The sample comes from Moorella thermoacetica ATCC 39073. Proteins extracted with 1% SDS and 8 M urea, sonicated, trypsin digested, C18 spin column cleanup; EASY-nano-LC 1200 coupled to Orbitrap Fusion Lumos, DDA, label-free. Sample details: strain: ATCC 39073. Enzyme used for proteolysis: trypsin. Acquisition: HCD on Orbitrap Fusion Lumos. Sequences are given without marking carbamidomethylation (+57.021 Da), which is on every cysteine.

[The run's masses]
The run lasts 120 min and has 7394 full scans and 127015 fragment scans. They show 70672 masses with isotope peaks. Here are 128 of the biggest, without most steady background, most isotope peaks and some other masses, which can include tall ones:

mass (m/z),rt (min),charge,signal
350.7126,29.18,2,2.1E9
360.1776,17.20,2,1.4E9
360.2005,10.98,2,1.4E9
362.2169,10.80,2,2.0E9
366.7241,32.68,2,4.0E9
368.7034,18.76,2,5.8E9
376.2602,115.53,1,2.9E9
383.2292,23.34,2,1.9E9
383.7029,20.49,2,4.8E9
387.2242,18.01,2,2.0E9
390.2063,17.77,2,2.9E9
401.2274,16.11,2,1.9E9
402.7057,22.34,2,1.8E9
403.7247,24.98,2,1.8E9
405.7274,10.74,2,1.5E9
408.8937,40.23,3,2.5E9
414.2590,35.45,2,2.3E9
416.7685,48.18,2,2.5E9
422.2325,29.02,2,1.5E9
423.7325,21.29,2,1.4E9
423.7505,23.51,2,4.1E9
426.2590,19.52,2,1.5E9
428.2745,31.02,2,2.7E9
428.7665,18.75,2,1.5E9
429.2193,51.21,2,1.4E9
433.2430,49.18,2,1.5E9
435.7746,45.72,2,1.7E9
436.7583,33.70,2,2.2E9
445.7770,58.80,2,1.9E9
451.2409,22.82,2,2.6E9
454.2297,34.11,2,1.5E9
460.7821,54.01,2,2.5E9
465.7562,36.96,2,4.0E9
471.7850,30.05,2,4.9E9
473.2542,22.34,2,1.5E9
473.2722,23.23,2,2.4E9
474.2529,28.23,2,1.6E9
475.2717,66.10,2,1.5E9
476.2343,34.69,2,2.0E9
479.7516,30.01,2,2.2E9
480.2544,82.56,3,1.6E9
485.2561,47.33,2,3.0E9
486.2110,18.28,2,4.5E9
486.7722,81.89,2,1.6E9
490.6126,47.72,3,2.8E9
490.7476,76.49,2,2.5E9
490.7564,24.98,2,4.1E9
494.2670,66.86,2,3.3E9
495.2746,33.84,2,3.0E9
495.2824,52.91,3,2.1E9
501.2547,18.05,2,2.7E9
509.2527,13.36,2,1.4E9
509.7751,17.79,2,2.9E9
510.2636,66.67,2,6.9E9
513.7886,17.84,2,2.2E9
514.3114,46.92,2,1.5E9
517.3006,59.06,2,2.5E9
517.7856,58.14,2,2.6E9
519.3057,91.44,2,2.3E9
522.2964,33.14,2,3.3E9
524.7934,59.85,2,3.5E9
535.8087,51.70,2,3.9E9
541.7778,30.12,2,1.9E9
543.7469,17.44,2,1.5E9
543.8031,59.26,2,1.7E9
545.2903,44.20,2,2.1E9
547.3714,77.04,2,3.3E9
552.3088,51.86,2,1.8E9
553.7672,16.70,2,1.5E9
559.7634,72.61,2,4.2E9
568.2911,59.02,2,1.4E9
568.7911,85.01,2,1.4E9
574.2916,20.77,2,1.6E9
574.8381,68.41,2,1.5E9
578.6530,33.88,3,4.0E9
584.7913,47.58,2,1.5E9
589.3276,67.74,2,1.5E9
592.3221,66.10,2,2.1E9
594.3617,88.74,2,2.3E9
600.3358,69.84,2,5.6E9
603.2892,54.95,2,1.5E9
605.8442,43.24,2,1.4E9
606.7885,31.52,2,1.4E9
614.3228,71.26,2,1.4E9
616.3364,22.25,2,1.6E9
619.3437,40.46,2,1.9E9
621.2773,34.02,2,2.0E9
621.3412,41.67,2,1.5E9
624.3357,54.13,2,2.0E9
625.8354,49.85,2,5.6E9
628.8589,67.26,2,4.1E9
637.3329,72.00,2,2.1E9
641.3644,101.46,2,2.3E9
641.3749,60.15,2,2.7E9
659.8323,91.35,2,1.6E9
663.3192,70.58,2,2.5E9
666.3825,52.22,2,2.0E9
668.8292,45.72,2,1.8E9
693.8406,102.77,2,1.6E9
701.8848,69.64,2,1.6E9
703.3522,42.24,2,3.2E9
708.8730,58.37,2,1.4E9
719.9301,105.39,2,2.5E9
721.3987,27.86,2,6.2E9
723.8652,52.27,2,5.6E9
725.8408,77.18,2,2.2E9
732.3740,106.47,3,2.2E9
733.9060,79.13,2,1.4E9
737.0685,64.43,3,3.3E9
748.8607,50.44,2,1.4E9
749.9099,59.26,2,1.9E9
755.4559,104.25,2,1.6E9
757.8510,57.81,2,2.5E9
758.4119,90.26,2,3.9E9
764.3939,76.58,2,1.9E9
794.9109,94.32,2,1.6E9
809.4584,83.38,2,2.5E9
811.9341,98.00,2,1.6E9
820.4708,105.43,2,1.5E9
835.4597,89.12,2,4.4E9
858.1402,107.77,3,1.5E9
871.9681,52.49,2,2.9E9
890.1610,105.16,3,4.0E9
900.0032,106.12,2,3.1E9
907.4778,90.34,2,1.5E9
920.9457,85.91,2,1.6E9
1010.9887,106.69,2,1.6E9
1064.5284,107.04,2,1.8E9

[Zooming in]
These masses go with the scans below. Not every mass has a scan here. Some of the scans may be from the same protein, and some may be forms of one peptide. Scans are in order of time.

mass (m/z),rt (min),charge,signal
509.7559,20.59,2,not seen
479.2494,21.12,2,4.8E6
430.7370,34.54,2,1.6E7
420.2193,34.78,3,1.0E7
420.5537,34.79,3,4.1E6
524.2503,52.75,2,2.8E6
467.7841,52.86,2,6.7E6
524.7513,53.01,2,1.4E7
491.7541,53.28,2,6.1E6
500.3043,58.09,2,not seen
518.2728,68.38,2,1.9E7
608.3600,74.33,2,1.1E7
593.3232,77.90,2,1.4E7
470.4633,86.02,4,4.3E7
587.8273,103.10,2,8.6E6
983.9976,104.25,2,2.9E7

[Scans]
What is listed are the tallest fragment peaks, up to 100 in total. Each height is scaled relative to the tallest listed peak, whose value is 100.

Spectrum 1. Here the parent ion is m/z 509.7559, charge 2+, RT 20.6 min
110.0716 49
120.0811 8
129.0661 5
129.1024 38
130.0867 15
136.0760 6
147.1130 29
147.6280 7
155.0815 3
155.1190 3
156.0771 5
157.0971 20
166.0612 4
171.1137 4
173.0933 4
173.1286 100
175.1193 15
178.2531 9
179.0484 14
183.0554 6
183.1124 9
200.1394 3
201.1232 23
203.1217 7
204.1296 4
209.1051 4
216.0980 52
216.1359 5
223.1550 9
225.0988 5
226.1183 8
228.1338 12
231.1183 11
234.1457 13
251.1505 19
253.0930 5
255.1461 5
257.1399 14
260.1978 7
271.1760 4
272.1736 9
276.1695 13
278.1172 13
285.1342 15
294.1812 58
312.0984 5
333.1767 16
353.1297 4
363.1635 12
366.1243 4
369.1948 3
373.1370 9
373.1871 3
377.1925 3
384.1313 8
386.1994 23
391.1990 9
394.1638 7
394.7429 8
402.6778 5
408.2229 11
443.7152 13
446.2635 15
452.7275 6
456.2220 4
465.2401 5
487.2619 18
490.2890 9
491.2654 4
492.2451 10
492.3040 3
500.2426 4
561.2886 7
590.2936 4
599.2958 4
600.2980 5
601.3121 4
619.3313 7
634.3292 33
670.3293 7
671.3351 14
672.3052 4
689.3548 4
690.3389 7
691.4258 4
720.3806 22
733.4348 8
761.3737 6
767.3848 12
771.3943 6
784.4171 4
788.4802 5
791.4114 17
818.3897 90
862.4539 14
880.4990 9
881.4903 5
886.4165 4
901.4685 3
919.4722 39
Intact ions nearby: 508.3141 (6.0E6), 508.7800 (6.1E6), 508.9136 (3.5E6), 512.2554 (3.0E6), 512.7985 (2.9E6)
Potential peptides: {"TVGAEDIGEK": "99%"}
From: Uncharacterized protein (Moth_2138, Q2RGK9)
Peak assignments:
* 129.1024 = y(1)-H2O
* 130.0867 = y(1)-NH3
* 147.1130 = y(1)
* 173.1286 = a(2)
* 183.1124 = b(2)-H2O
* 201.1232 = b(2)
* 228.1338 = int VGA
* 333.1767 = y(3)
* 373.1370 = int GAED
* 446.2635 = y(4)
* 561.2886 = y(5)
* 690.3389 = y(6)
* 761.3737 = y(7)
* 818.3897 = y(8)

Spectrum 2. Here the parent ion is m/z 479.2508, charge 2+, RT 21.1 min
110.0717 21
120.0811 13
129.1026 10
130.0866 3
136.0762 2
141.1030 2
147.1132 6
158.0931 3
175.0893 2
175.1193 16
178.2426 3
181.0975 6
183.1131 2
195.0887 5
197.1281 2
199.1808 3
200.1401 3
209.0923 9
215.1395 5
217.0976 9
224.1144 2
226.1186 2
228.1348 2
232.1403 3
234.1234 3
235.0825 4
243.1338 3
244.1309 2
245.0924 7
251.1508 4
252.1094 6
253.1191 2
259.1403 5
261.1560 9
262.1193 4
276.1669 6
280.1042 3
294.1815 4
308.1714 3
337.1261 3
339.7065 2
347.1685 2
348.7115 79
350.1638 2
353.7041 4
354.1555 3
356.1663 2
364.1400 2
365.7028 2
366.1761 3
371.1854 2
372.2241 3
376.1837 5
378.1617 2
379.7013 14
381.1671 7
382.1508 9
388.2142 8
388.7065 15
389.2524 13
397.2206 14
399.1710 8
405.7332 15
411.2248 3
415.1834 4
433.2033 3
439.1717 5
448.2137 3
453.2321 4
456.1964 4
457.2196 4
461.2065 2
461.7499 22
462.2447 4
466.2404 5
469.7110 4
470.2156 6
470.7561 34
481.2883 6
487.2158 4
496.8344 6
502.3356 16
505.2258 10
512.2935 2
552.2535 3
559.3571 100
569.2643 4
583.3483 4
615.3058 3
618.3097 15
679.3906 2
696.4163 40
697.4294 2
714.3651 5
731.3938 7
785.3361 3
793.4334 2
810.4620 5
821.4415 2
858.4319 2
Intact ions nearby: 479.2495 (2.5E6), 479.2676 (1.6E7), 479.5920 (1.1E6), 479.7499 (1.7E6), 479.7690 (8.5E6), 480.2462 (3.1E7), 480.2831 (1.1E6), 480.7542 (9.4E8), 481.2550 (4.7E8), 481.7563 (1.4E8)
Potential peptides: {"EPILEDNK": "90%"}
From: Uncharacterized protein (Moth_2138, Q2RGK9)
Peak assignments:
* 129.1026 = y(1)-H2O
* 130.0866 = y(1)-NH3
* 147.1132 = y(1)
* 209.0923 = b(2)-H2O
* 244.1309 = y(2)-NH3
* 253.1191 = y(4)++
* 261.1560 = y(2)
* 376.1837 = y(3)
* 487.2158 = y(4)-H2O
* 505.2258 = y(4)
* 618.3097 = y(5)
* 714.3651 = y(6)-NH3
* 731.3938 = y(6)
Likely interfering peptide: FNHGILTR (2+), giving y(1) 175.1193, b(2) 262.1193, y(2) 276.1669, y(3) 389.2524, b(4) 456.1964, y(4) 502.3356, y(5) 559.3571, y(6) 696.4163, y(7) 810.4620

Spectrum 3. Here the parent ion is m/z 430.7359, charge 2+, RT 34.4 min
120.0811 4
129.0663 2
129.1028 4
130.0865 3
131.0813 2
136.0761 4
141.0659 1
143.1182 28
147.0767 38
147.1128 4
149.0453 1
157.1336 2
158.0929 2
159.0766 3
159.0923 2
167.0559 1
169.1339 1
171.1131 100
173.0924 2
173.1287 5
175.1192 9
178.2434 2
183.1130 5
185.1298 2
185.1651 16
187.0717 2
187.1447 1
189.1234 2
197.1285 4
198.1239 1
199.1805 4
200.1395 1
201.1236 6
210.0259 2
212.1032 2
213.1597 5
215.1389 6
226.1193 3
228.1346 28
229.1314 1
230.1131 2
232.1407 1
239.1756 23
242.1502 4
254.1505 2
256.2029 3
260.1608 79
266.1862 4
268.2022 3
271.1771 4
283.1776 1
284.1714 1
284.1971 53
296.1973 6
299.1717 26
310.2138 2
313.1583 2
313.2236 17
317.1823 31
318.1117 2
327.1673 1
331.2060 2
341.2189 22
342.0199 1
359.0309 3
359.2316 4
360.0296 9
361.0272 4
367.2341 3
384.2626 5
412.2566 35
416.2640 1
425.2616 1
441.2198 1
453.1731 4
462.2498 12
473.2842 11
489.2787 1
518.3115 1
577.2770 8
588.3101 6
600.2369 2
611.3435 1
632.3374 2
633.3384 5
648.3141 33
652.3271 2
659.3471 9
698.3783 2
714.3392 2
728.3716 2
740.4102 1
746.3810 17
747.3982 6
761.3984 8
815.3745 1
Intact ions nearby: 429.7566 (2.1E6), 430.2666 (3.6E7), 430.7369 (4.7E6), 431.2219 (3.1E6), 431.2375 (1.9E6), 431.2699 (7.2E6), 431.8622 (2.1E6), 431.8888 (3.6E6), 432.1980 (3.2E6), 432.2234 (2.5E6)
Potential peptides: {"VLADMVGR": "99%"}
From: Uncharacterized protein (Moth_2138, Q2RGK9)
Peak assignments:
* 158.0929 = y(1)-NH3
* 175.1192 = y(1)
* 185.1651 = a(2)
* 213.1597 = b(2)
* 232.1407 = y(2)
* 256.2029 = a(3)
* 266.1862 = b(3)-H2O
* 284.1971 = b(3)
* 331.2060 = y(3)
* 462.2498 = y(4)
* 577.2770 = y(5)
* 648.3141 = y(6)
* 761.3984 = y(7)

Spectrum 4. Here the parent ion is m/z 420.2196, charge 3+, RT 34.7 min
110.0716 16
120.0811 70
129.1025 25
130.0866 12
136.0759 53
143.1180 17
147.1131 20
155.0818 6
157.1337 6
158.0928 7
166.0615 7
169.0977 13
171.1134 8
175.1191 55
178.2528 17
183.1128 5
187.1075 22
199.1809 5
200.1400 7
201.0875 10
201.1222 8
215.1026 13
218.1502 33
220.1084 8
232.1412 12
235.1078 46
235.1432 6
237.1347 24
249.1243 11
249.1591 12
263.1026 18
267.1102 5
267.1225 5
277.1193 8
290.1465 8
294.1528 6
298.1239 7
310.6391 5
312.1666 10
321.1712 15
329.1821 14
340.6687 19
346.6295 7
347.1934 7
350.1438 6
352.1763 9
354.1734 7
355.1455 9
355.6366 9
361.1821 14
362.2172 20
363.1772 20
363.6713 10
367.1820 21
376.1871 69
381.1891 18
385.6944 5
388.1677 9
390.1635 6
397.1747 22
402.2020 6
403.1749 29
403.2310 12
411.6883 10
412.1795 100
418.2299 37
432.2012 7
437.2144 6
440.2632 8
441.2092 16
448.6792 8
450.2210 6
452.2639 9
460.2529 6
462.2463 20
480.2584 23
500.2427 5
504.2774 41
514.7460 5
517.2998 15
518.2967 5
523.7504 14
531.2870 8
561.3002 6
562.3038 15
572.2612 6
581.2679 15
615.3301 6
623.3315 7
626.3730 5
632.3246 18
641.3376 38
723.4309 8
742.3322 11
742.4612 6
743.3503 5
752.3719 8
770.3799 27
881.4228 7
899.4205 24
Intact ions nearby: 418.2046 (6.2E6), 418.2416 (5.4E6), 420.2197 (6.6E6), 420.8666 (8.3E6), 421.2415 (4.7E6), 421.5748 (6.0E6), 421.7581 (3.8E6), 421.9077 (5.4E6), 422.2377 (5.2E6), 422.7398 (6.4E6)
Potential peptides: {"VHGSVFDVAEAK": "99%"}
From: Uncharacterized protein (Moth_2138, Q2RGK9)
Peak assignments:
* 110.0716 = imm(H)
* 120.0811 = imm(F)
* 129.1025 = y(1)-H2O
* 130.0866 = y(1)-NH3
* 147.1131 = y(1)
* 200.1400 = y(2)-H2O
* 201.1222 = y(2)-NH3
* 218.1502 = y(2)
* 237.1347 = b(2)
* 294.1528 = b(3)
* 329.1821 = y(3)-H2O
* 347.1934 = y(3)
* 363.1772 = b(4)-H2O
* 381.1891 = b(4)
* 418.2299 = y(4)
* 452.2639 = a(5)
* 462.2463 = b(5)-H2O
* 480.2584 = b(5)
* 517.2998 = y(5)
* 632.3246 = y(6)
Likely interfering peptide: VDFEEHTLDR (3+), giving y(1) 175.1191, b(2) 215.1026, y(2) 290.1465, y(3) 403.2310, y(4) 504.2774, y(5) 641.3376, y(6) 770.3799, y(7) 899.4205

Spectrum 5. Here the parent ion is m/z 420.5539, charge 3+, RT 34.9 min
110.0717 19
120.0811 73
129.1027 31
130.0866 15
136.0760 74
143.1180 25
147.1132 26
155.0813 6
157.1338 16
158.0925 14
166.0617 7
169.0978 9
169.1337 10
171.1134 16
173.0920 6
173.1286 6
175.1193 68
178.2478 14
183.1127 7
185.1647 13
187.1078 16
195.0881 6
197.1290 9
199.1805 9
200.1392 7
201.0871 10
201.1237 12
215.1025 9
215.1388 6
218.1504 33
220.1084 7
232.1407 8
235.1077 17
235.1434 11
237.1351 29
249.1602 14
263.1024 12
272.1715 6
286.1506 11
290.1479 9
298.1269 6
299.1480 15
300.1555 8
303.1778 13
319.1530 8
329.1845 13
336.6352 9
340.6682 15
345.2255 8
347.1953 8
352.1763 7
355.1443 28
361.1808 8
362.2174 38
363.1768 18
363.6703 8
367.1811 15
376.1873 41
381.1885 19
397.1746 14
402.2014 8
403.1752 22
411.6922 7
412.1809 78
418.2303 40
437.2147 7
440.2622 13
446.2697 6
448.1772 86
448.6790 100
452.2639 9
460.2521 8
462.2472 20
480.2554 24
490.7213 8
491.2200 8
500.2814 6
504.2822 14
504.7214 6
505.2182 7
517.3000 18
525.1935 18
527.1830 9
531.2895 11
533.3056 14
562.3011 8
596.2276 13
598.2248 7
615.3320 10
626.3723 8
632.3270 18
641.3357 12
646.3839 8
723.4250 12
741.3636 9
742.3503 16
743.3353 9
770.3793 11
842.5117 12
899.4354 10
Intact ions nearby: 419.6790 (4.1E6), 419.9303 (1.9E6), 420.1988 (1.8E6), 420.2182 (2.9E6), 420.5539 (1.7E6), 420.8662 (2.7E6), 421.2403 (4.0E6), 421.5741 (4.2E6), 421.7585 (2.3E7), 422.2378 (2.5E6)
Potential peptides: {"VHGSVFDVAEAK at M+1": "99%"}
From: Uncharacterized protein (Moth_2138, Q2RGK9)
Peak assignments:
* 110.0717 = imm(H)
* 120.0811 = imm(F)
* 129.1027 = y(1)-H2O
* 130.0866 = y(1)-NH3
* 147.1132 = y(1)
* 200.1392 = y(2)-H2O
* 201.1237 = y(2)-NH3
* 218.1504 = y(2)
* 237.1351 = b(2)
* 300.1555 = int VAE
* 329.1845 = y(3)-H2O
* 347.1953 = y(3)
* 363.1768 = b(4)-H2O
* 381.1885 = b(4)
* 418.2303 = y(4)
* 452.2639 = a(5)
* 462.2472 = b(5)-H2O
* 480.2554 = b(5)
* 517.3000 = y(5)
* 632.3270 = y(6)
* 742.3503 = b(7)

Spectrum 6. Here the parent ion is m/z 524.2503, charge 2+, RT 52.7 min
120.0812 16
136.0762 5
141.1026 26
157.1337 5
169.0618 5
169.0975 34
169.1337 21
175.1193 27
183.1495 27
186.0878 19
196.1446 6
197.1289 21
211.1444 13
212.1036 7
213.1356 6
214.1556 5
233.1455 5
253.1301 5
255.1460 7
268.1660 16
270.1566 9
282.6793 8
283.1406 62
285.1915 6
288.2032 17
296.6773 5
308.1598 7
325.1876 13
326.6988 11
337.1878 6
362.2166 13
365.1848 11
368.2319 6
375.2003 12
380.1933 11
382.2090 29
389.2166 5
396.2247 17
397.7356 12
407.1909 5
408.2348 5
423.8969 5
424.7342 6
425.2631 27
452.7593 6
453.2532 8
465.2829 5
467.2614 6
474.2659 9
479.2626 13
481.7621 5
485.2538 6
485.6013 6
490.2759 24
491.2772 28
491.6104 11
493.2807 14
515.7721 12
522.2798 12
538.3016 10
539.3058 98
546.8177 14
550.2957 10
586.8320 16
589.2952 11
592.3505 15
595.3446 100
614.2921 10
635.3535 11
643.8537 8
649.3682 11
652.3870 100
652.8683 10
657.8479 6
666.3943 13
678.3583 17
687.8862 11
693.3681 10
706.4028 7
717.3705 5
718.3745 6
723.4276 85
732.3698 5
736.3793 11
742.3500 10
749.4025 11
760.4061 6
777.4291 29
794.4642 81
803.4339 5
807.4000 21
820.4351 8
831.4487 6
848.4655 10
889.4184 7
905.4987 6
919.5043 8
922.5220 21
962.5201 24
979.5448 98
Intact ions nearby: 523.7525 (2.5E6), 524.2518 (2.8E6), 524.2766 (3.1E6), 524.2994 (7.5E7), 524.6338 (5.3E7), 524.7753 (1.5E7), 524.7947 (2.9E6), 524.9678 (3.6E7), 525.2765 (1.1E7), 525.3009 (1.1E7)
Potential peptides: {"GTFQEFYR": "80%"}
From: Uncharacterized protein (Moth_2138, Q2RGK9), if the peptide is right
Peak assignments:
* 120.0812 = imm(F)
* 136.0762 = imm(Y)
* 175.1193 = y(1)
* 485.2538 = y(3)
* 614.2921 = y(4)
* 742.3500 = y(5)
* 889.4184 = y(6)
Likely interfering peptide: VPANPLGQAAINHLR (3+), giving b(2) 197.1289, b(3) 268.1660, y(2) 288.2032, b(4) 382.2090, y(3) 425.2631, b(5) 479.2626, y(4) 539.3058, b(7) 649.3682, y(5) 652.3870, y(6) 723.4276, b(8) 777.4291, y(7) 794.4642, b(9) 848.4655, y(8) 922.5220, y(9) 979.5448

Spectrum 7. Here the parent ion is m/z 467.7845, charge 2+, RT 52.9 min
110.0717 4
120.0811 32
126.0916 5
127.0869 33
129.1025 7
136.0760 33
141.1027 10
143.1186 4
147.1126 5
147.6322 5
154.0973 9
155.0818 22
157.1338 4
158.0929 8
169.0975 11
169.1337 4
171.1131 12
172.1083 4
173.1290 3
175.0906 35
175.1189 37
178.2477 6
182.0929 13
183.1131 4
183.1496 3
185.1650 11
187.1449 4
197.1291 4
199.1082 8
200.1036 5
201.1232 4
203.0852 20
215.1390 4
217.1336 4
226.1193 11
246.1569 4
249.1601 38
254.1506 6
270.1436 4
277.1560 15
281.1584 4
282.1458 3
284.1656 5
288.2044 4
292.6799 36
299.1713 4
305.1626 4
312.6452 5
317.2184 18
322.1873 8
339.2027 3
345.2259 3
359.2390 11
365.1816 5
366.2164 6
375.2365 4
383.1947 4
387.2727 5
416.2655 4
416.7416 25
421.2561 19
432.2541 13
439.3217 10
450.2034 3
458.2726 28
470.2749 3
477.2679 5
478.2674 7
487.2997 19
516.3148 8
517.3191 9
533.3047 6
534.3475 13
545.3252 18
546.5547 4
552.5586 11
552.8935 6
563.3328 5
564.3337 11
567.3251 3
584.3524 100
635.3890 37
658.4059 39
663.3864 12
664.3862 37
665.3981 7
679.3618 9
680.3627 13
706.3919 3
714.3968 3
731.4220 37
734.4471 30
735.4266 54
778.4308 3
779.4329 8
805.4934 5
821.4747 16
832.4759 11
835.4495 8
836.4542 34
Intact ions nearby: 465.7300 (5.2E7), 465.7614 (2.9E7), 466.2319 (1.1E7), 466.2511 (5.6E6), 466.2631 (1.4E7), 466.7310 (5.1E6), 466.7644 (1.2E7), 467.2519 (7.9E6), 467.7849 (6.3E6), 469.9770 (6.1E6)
Potential peptides: {"QAVTLVFR at M+1": "90%"}
From: Uncharacterized protein (Moth_2138, Q2RGK9)
Peak assignments:
* 120.0811 = imm(F)
* 158.0929 = y(1)-NH3
* 172.1083 = a(2)
* 175.1189 = y(1)
* 182.0929 = b(2)-H2O
* 200.1036 = b(2)
* 281.1584 = b(3)-H2O
* 282.1458 = b(3)-NH3
* 299.1713 = b(3)
* 305.1626 = y(2)-NH3
* 322.1873 = y(2)
* 383.1947 = b(4)-NH3
* 421.2561 = y(3)
* 458.2726 = parent-H2O++
* 517.3191 = y(4)-NH3
* 635.3890 = y(5)
* 805.4934 = y(7)

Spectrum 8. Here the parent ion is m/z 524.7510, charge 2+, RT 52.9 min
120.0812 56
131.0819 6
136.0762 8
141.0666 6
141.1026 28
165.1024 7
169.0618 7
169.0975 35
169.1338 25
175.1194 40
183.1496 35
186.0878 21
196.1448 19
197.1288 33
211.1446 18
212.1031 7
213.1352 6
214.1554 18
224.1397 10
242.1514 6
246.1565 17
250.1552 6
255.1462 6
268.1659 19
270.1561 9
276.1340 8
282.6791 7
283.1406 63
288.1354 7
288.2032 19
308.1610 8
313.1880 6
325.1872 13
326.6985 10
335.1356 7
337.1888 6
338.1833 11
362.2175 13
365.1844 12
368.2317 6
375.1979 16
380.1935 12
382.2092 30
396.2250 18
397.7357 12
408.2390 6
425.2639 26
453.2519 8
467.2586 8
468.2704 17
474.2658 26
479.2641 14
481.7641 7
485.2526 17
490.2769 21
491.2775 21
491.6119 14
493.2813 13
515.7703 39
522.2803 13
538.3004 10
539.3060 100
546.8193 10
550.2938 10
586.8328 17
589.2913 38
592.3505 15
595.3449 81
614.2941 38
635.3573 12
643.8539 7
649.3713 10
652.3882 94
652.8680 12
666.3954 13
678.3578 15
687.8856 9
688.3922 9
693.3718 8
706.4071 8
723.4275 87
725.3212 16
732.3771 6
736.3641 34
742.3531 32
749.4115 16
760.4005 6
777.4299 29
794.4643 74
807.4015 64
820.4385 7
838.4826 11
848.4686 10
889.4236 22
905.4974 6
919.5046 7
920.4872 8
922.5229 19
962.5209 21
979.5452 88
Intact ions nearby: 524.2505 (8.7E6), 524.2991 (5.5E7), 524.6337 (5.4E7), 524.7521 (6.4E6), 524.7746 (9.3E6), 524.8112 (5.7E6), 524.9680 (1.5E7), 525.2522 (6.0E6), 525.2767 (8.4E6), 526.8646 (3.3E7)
Potential peptides: {"GTFQEFYR at M+1": "90%"}
From: Uncharacterized protein (Moth_2138, Q2RGK9)
Peak assignments:
* 120.0812 = imm(F)
* 131.0819 = a(2)
* 136.0762 = imm(Y)
* 141.0666 = b(2)-H2O
* 175.1194 = y(1)
* 288.1354 = b(3)-H2O
* 338.1833 = y(2)
* 485.2526 = y(3)
* 614.2941 = y(4)
* 725.3212 = y(5)-NH3
* 742.3531 = y(5)
* 889.4236 = y(6)

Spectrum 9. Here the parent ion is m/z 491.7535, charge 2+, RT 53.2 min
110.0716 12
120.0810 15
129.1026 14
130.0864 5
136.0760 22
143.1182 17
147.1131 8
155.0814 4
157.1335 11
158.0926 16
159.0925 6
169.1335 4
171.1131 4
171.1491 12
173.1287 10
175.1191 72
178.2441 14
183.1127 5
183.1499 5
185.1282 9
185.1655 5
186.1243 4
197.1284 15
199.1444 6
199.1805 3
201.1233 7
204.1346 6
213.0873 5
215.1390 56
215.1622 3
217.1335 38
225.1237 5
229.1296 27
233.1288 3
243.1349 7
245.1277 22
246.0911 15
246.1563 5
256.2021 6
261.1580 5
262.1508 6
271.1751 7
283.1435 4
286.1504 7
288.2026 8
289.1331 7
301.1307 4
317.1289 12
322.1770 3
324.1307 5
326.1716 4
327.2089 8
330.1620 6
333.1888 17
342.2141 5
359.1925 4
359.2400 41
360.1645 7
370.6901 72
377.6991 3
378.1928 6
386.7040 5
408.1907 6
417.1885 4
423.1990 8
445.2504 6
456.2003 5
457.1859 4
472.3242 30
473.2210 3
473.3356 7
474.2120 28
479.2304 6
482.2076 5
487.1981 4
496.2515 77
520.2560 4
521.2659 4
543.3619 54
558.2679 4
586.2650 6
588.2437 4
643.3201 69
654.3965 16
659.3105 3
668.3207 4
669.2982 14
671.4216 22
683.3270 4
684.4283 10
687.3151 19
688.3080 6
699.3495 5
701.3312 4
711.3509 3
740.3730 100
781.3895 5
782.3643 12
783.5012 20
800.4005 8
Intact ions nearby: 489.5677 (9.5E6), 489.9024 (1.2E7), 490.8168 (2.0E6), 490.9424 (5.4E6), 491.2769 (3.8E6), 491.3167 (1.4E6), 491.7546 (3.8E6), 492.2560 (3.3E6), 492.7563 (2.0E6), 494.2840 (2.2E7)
Potential peptides: {"ELPFYASR": "95%"}
From: Uncharacterized protein (Moth_2138, Q2RGK9)
Peak assignments:
* 120.0810 = imm(F)
* 136.0760 = imm(Y)
* 158.0926 = y(1)-NH3
* 175.1191 = y(1)
* 215.1390 = a(2)
* 225.1237 = b(2)-H2O
* 243.1349 = b(2)
* 245.1277 = y(2)-NH3
* 262.1508 = y(2)
* 322.1770 = b(3)-H2O
* 333.1888 = y(3)
* 370.6901 = y(6)++
* 408.1907 = int PFY
* 479.2304 = y(4)-NH3
* 496.2515 = y(4)
* 643.3201 = y(5)
* 740.3730 = y(6)

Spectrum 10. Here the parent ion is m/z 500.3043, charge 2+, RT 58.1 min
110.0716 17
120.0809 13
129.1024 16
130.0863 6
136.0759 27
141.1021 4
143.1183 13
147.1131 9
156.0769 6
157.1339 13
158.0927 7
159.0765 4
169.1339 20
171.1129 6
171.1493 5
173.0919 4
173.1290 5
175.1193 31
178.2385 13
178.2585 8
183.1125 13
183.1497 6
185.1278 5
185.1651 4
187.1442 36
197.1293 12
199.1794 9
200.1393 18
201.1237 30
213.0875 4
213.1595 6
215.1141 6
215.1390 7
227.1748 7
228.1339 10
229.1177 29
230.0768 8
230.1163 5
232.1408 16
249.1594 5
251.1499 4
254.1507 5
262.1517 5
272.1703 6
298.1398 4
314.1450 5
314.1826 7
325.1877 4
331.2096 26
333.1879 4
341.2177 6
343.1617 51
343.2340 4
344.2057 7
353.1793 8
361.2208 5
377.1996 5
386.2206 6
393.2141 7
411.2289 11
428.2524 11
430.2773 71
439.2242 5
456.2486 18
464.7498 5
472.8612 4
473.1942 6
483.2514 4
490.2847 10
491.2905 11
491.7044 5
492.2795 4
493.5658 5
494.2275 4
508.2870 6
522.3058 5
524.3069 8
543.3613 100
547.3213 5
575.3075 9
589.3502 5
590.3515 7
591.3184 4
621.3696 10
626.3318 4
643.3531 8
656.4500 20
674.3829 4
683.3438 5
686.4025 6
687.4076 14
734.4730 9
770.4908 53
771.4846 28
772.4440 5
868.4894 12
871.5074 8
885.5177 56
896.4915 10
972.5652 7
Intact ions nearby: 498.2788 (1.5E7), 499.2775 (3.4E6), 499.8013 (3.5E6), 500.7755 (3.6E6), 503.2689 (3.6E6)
Potential peptides: {"IDNLLVVGR at M+1": "99%"}
From: Uncharacterized protein (Moth_2138, Q2RGK9)
Peak assignments:
* 158.0927 = y(1)-NH3
* 175.1193 = y(1)
* 185.1651 = int LV-CO
* 199.1794 = int LL-CO
* 200.1393 = int NL-CO
* 201.1237 = a(2)
* 213.1595 = int LV
* 215.1141 = y(2)-NH3
* 227.1748 = int LL
* 228.1339 = int NL
* 229.1177 = b(2)
* 230.0768 = int DN
* 232.1408 = y(2)
* 314.1826 = y(3)-NH3
* 331.2096 = y(3)
* 341.2177 = int NLL
* 343.1617 = b(3)
* 428.2524 = a(4)
* 430.2773 = y(4)
* 439.2242 = b(4)-NH3
* 456.2486 = b(4)
* 491.2905 = parent-NH3++
* 543.3613 = y(5)
* 656.4500 = y(6)
* 770.4908 = y(7)
* 868.4894 = y(8)-NH3
* 885.5177 = y(8)

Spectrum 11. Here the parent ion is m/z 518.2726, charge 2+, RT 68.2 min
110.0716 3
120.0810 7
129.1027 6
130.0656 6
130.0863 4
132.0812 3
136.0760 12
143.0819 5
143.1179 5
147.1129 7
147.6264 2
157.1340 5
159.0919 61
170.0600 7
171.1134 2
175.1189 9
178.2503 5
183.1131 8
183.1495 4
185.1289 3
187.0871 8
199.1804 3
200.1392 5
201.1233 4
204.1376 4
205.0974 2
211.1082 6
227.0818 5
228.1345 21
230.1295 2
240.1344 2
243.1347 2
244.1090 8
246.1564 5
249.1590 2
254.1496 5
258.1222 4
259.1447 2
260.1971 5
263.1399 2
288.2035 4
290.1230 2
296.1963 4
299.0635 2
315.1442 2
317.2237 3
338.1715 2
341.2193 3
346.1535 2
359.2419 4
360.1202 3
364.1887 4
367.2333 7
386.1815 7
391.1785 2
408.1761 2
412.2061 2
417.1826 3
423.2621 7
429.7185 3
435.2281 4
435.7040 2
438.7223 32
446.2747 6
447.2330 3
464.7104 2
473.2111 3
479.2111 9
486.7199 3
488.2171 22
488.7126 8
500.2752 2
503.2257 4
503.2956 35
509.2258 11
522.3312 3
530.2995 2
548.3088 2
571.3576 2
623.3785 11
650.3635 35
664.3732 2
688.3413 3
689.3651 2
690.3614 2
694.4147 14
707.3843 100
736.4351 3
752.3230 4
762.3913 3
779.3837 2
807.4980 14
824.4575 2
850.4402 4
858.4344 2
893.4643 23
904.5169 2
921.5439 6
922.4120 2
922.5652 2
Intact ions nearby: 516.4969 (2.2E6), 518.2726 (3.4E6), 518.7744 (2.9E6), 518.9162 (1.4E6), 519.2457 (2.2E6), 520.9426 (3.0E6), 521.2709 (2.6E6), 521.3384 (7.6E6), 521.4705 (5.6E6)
Potential peptides: {"AAWGFGSIAR": "99%"}
From: Uncharacterized protein (Moth_2138, Q2RGK9)
Peak assignments:
* 120.0810 = imm(F)
* 143.0819 = b(2)
* 157.1340 = int IA-CO
* 159.0919 = imm(W)
* 175.1189 = y(1)
* 183.1131 = int SI-H2O
* 185.1289 = int IA
* 201.1233 = int SI
* 205.0974 = int GF
* 230.1295 = int AW-CO
* 244.1090 = int WG
* 246.1564 = y(2)
* 258.1222 = int AW
* 315.1442 = int AWG
* 359.2419 = y(3)
* 386.1815 = b(4)
* 391.1785 = int WGF
* 438.7223 = y(8)-NH3++
* 446.2747 = y(4)
* 447.2330 = y(8)++
* 503.2956 = y(5)
* 650.3635 = y(6)
* 689.3651 = y(7)-H2O
* 690.3614 = y(7)-NH3
* 707.3843 = y(7)
* 893.4643 = y(8)

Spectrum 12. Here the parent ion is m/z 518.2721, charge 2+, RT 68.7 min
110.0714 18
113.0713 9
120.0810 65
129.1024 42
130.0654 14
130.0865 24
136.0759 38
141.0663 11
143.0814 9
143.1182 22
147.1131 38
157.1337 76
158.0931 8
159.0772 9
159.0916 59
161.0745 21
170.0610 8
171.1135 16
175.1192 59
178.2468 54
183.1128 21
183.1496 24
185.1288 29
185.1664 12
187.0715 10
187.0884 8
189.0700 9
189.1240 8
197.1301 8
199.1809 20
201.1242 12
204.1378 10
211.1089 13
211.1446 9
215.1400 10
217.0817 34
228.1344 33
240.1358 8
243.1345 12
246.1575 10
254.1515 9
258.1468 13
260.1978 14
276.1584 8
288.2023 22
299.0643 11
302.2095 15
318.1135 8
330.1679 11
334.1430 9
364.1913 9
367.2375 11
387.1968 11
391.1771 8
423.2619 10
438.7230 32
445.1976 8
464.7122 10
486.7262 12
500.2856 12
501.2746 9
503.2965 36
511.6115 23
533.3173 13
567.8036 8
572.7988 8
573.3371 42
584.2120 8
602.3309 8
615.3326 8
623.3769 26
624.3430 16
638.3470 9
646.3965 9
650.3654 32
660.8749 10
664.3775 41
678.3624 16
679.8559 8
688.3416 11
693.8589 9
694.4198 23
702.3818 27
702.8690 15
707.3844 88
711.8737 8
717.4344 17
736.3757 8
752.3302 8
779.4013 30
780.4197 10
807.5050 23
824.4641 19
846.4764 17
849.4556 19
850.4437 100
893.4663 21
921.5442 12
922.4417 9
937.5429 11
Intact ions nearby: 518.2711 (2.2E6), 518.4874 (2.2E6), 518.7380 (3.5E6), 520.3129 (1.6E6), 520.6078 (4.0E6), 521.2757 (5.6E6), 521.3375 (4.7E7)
Same precursor as scan 11 and at about the same time. Recurring here: scan 11's b(2), y(1), y(2), y(5), y(6), y(7) and y(8).
Potential peptides: {"AAWGFGSIAR": "99%"}
From: Uncharacterized protein (Moth_2138, Q2RGK9)
Peak assignments:
* 120.0810 = imm(F)
* 143.0814 = b(2)
* 158.0931 = y(1)-NH3
* 159.0916 = imm(W)
* 175.1192 = y(1)
* 240.1358 = int GSI-H2O
* 246.1575 = y(2)
* 258.1468 = int GSI
* 391.1771 = int WGF
* 438.7230 = y(8)-NH3++
* 503.2965 = y(5)
* 650.3654 = y(6)
* 707.3844 = y(7)
* 893.4663 = y(8)

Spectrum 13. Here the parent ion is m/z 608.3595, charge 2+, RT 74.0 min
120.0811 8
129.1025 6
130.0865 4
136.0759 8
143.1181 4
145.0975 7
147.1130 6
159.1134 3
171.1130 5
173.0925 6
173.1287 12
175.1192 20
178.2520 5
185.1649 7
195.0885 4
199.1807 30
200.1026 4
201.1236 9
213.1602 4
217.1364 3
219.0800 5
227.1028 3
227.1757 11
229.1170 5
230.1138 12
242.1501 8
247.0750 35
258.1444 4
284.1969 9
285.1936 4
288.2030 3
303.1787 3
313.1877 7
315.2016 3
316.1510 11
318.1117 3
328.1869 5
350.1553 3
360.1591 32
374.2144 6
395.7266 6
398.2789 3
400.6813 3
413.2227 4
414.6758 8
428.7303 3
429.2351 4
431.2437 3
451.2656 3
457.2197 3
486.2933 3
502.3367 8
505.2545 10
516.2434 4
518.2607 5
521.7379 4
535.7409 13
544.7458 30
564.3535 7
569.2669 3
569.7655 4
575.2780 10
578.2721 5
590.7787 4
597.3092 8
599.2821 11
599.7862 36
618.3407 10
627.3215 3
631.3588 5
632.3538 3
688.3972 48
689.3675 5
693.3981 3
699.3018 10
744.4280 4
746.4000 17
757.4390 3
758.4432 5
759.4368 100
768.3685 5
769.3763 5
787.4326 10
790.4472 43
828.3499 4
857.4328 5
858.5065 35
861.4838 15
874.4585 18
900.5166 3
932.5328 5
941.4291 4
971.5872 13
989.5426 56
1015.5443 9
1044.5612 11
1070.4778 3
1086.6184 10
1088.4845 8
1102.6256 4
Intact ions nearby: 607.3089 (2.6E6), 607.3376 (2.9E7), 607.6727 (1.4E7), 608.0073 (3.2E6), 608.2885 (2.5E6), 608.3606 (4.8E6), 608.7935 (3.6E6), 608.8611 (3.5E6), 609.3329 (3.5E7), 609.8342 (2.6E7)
Potential peptides: {"LLGAAPELYIR": "99%"}
From: Uncharacterized protein (Moth_2138, Q2RGK9)
Peak assignments:
* 136.0759 = imm(Y)
* 175.1192 = y(1)
* 199.1807 = a(2)
* 200.1026 = int GAA
* 227.1757 = b(2)
* 242.1501 = int LGA
* 284.1969 = b(3)
* 288.2030 = y(2)
* 313.1877 = int LGAA
* 395.7266 = y(6)++
* 431.2437 = y(7)++
* 451.2656 = y(3)
* 564.3535 = y(4)
* 693.3981 = y(5)
* 790.4472 = y(6)
* 861.4838 = y(7)
* 989.5426 = y(9)
* 1102.6256 = y(10)
Likely interfering peptide: MDLVAGETLIR (2+), giving b(2) 247.0750, b(3) 360.1591, y(4) 502.3367, y(6) 688.3972, y(7) 759.4368, y(8) 858.5065, y(9) 971.5872, y(10) 1086.6184

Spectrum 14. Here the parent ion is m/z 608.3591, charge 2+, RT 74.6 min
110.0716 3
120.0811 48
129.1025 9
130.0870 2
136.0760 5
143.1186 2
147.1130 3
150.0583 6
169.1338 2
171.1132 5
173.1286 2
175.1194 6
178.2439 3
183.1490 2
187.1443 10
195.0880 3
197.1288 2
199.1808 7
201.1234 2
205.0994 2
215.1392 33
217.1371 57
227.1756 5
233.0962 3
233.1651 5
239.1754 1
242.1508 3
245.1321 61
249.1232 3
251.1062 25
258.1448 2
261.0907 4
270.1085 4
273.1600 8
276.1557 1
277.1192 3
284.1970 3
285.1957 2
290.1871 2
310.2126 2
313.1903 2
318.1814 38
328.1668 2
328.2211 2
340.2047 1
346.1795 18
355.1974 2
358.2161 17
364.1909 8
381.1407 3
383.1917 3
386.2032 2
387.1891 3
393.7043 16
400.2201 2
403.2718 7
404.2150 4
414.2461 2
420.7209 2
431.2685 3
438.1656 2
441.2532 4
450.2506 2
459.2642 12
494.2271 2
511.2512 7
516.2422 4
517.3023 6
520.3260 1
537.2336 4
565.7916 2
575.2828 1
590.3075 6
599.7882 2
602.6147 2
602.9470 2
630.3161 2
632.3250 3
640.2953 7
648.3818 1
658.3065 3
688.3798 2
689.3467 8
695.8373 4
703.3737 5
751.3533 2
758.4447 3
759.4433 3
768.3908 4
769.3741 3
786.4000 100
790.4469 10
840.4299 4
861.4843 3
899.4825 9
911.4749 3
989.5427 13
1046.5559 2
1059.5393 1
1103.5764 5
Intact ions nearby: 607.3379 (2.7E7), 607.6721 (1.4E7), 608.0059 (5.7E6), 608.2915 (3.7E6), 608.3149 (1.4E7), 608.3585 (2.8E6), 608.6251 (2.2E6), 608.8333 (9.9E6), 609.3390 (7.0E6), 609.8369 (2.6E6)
Same precursor as scan 13. Shared peaks include that scan's b(2), b(3), y(1), y(6), y(7) and y(9).
Potential peptides: {"LLGAAPELYIR": "90%"}
From: Uncharacterized protein (Moth_2138, Q2RGK9)
Peak assignments:
* 136.0760 = imm(Y)
* 175.1194 = y(1)
* 199.1808 = a(2)
* 227.1756 = b(2)
* 284.1970 = b(3)
* 790.4469 = y(6)
* 861.4843 = y(7)
* 989.5427 = y(9)
Likely interfering peptide: LGFLPGDLQEK (2+), giving y(1) 147.1130, b(2) 171.1132, y(2) 276.1557, b(3) 318.1814, y(3) 404.2150, b(4) 431.2685, y(4) 517.3023, y(5) 632.3250, y(6) 689.3467, y(7) 786.4000, y(8) 899.4825, y(9) 1046.5559, y(10) 1103.5764

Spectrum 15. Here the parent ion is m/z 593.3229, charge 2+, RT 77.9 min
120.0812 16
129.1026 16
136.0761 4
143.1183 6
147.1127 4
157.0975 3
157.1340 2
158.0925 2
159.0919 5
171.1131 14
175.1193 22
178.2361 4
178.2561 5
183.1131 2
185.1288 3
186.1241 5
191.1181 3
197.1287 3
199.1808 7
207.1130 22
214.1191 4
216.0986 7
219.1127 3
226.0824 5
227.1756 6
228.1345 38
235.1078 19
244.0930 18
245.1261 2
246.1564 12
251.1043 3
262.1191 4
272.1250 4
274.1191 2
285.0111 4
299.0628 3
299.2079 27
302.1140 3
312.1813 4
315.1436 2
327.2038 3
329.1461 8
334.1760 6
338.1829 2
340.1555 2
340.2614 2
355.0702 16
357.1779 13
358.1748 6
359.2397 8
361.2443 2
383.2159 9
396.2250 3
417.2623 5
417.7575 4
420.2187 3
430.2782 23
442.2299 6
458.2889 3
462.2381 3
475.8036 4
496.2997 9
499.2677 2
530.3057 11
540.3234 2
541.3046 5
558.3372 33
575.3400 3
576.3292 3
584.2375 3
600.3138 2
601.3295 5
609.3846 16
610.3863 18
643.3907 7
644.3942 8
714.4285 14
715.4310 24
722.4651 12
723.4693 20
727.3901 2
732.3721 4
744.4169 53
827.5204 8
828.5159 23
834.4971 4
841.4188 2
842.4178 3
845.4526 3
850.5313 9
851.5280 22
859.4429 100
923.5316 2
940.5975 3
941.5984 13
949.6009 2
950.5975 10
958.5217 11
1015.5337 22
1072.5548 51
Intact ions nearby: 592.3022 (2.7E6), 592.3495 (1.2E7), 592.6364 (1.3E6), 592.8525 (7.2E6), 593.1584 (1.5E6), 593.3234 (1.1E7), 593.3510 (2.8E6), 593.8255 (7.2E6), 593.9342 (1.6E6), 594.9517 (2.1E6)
Potential peptides: {"LGGVDWQALAR": "99%"}
From: Uncharacterized protein (Moth_2138, Q2RGK9)
Peak assignments:
* 129.1026 = int GV-CO
* 143.1183 = a(2)
* 157.0975 = int GV
* 157.1340 = int AL-CO
* 158.0925 = y(1)-NH3
* 159.0919 = imm(W)
* 171.1131 = b(2)
* 175.1193 = y(1)
* 185.1288 = int AL
* 214.1191 = int GGV
* 228.1345 = b(3)
* 246.1564 = y(2)
* 272.1250 = int GVD
* 274.1191 = int DW-CO
* 299.2079 = a(4)
* 302.1140 = int DW
* 315.1436 = int WQ
* 327.2038 = b(4)
* 329.1461 = int GGVD
* 359.2397 = y(3)
* 430.2782 = y(4)
* 442.2299 = b(5)
* 499.2677 = y(9)-H2O++
* 541.3046 = y(5)-NH3
* 558.3372 = y(5)
* 727.3901 = y(6)-NH3
* 744.4169 = y(6)
* 842.4178 = y(7)-NH3
* 859.4429 = y(7)
* 1015.5337 = y(9)
* 1072.5548 = y(10)
Likely interfering peptide: NELLALGNLAR (2+), giving b(2) 244.0930, b(3) 357.1779, y(5) 530.3057, y(6) 643.3907, y(7) 714.4285, y(9) 940.5975

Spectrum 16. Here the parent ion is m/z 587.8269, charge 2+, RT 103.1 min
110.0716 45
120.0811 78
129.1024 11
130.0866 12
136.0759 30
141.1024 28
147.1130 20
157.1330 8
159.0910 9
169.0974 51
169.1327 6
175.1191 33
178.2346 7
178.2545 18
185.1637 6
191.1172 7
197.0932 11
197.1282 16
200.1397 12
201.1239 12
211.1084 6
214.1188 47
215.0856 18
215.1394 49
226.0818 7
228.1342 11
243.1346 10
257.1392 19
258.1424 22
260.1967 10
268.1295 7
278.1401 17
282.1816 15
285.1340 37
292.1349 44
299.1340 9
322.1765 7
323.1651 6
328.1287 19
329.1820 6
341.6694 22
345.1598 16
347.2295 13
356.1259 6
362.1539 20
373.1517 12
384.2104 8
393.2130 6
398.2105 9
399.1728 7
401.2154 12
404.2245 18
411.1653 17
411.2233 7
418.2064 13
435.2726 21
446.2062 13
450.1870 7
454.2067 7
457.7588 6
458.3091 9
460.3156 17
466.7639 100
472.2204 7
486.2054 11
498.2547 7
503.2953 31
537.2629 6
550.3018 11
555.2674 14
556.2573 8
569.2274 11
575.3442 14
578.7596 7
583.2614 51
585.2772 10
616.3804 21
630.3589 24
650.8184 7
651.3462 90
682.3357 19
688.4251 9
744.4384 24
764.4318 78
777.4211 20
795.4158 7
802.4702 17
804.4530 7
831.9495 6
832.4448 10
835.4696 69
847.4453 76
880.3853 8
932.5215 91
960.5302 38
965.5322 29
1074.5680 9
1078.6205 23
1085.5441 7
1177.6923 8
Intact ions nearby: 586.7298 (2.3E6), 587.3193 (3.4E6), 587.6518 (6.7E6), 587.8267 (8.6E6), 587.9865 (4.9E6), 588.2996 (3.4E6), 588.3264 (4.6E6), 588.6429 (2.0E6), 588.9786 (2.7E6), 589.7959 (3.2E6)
Potential peptides: {"ELPAITDFLR": "99%"}
From: Uncharacterized protein (Moth_2138, Q2RGK9)
Peak assignments:
* 120.0811 = imm(F)
* 175.1191 = y(1)
* 215.1394 = a(2)
* 243.1346 = b(2)
* 282.1816 = int LPA
* 322.1765 = b(3)-H2O
* 393.2130 = b(4)-H2O
* 411.2233 = b(4)
* 435.2726 = y(3)
* 457.7588 = y(8)-H2O++
* 466.7639 = y(8)++
* 498.2547 = int PAITD
* 550.3018 = y(4)
* 651.3462 = y(5)
* 764.4318 = y(6)
* 835.4696 = y(7)
* 932.5215 = y(8)

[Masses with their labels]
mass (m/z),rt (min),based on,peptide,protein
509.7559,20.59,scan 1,TVGAEDIGEK,Uncharacterized protein (Q2RGK9)
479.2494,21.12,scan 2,EPILEDNK,Uncharacterized protein (Q2RGK9)
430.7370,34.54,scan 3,VLADMVGR,Uncharacterized protein (Q2RGK9)
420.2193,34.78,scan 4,VHGSVFDVAEAK,Uncharacterized protein (Q2RGK9)
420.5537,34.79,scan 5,VHGSVFDVAEAK at M+1,Uncharacterized protein (Q2RGK9)
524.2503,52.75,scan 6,GTFQEFYR (uncertain),"Uncharacterized protein (Q2RGK9), if the peptide is right"
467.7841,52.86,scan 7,QAVTLVFR at M+1,Uncharacterized protein (Q2RGK9)
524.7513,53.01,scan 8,GTFQEFYR at M+1,Uncharacterized protein (Q2RGK9)
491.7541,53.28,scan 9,ELPFYASR,Uncharacterized protein (Q2RGK9)
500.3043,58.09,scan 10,IDNLLVVGR at M+1,Uncharacterized protein (Q2RGK9)
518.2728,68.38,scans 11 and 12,AAWGFGSIAR,Uncharacterized protein (Q2RGK9)
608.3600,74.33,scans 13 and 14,LLGAAPELYIR,Uncharacterized protein (Q2RGK9)
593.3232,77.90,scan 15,LGGVDWQALAR,Uncharacterized protein (Q2RGK9)
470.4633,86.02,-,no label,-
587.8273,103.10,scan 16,ELPAITDFLR,Uncharacterized protein (Q2RGK9)
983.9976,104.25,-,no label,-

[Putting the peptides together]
- Scans 1, 2, 3, 4, 5, 7, 8, 9, 10, 11, 12, 13, 14, 15 and 16: 12 peptides of Uncharacterized protein (Moth_2138, Q2RGK9). These scans cover residues 113-120, 122-133, 135-142, 156-163, 175-182, 201-210, 214-232, 247-256, 308-317, 328-338 and 403-411 of its 624 residues. Scan 6 may belong here too.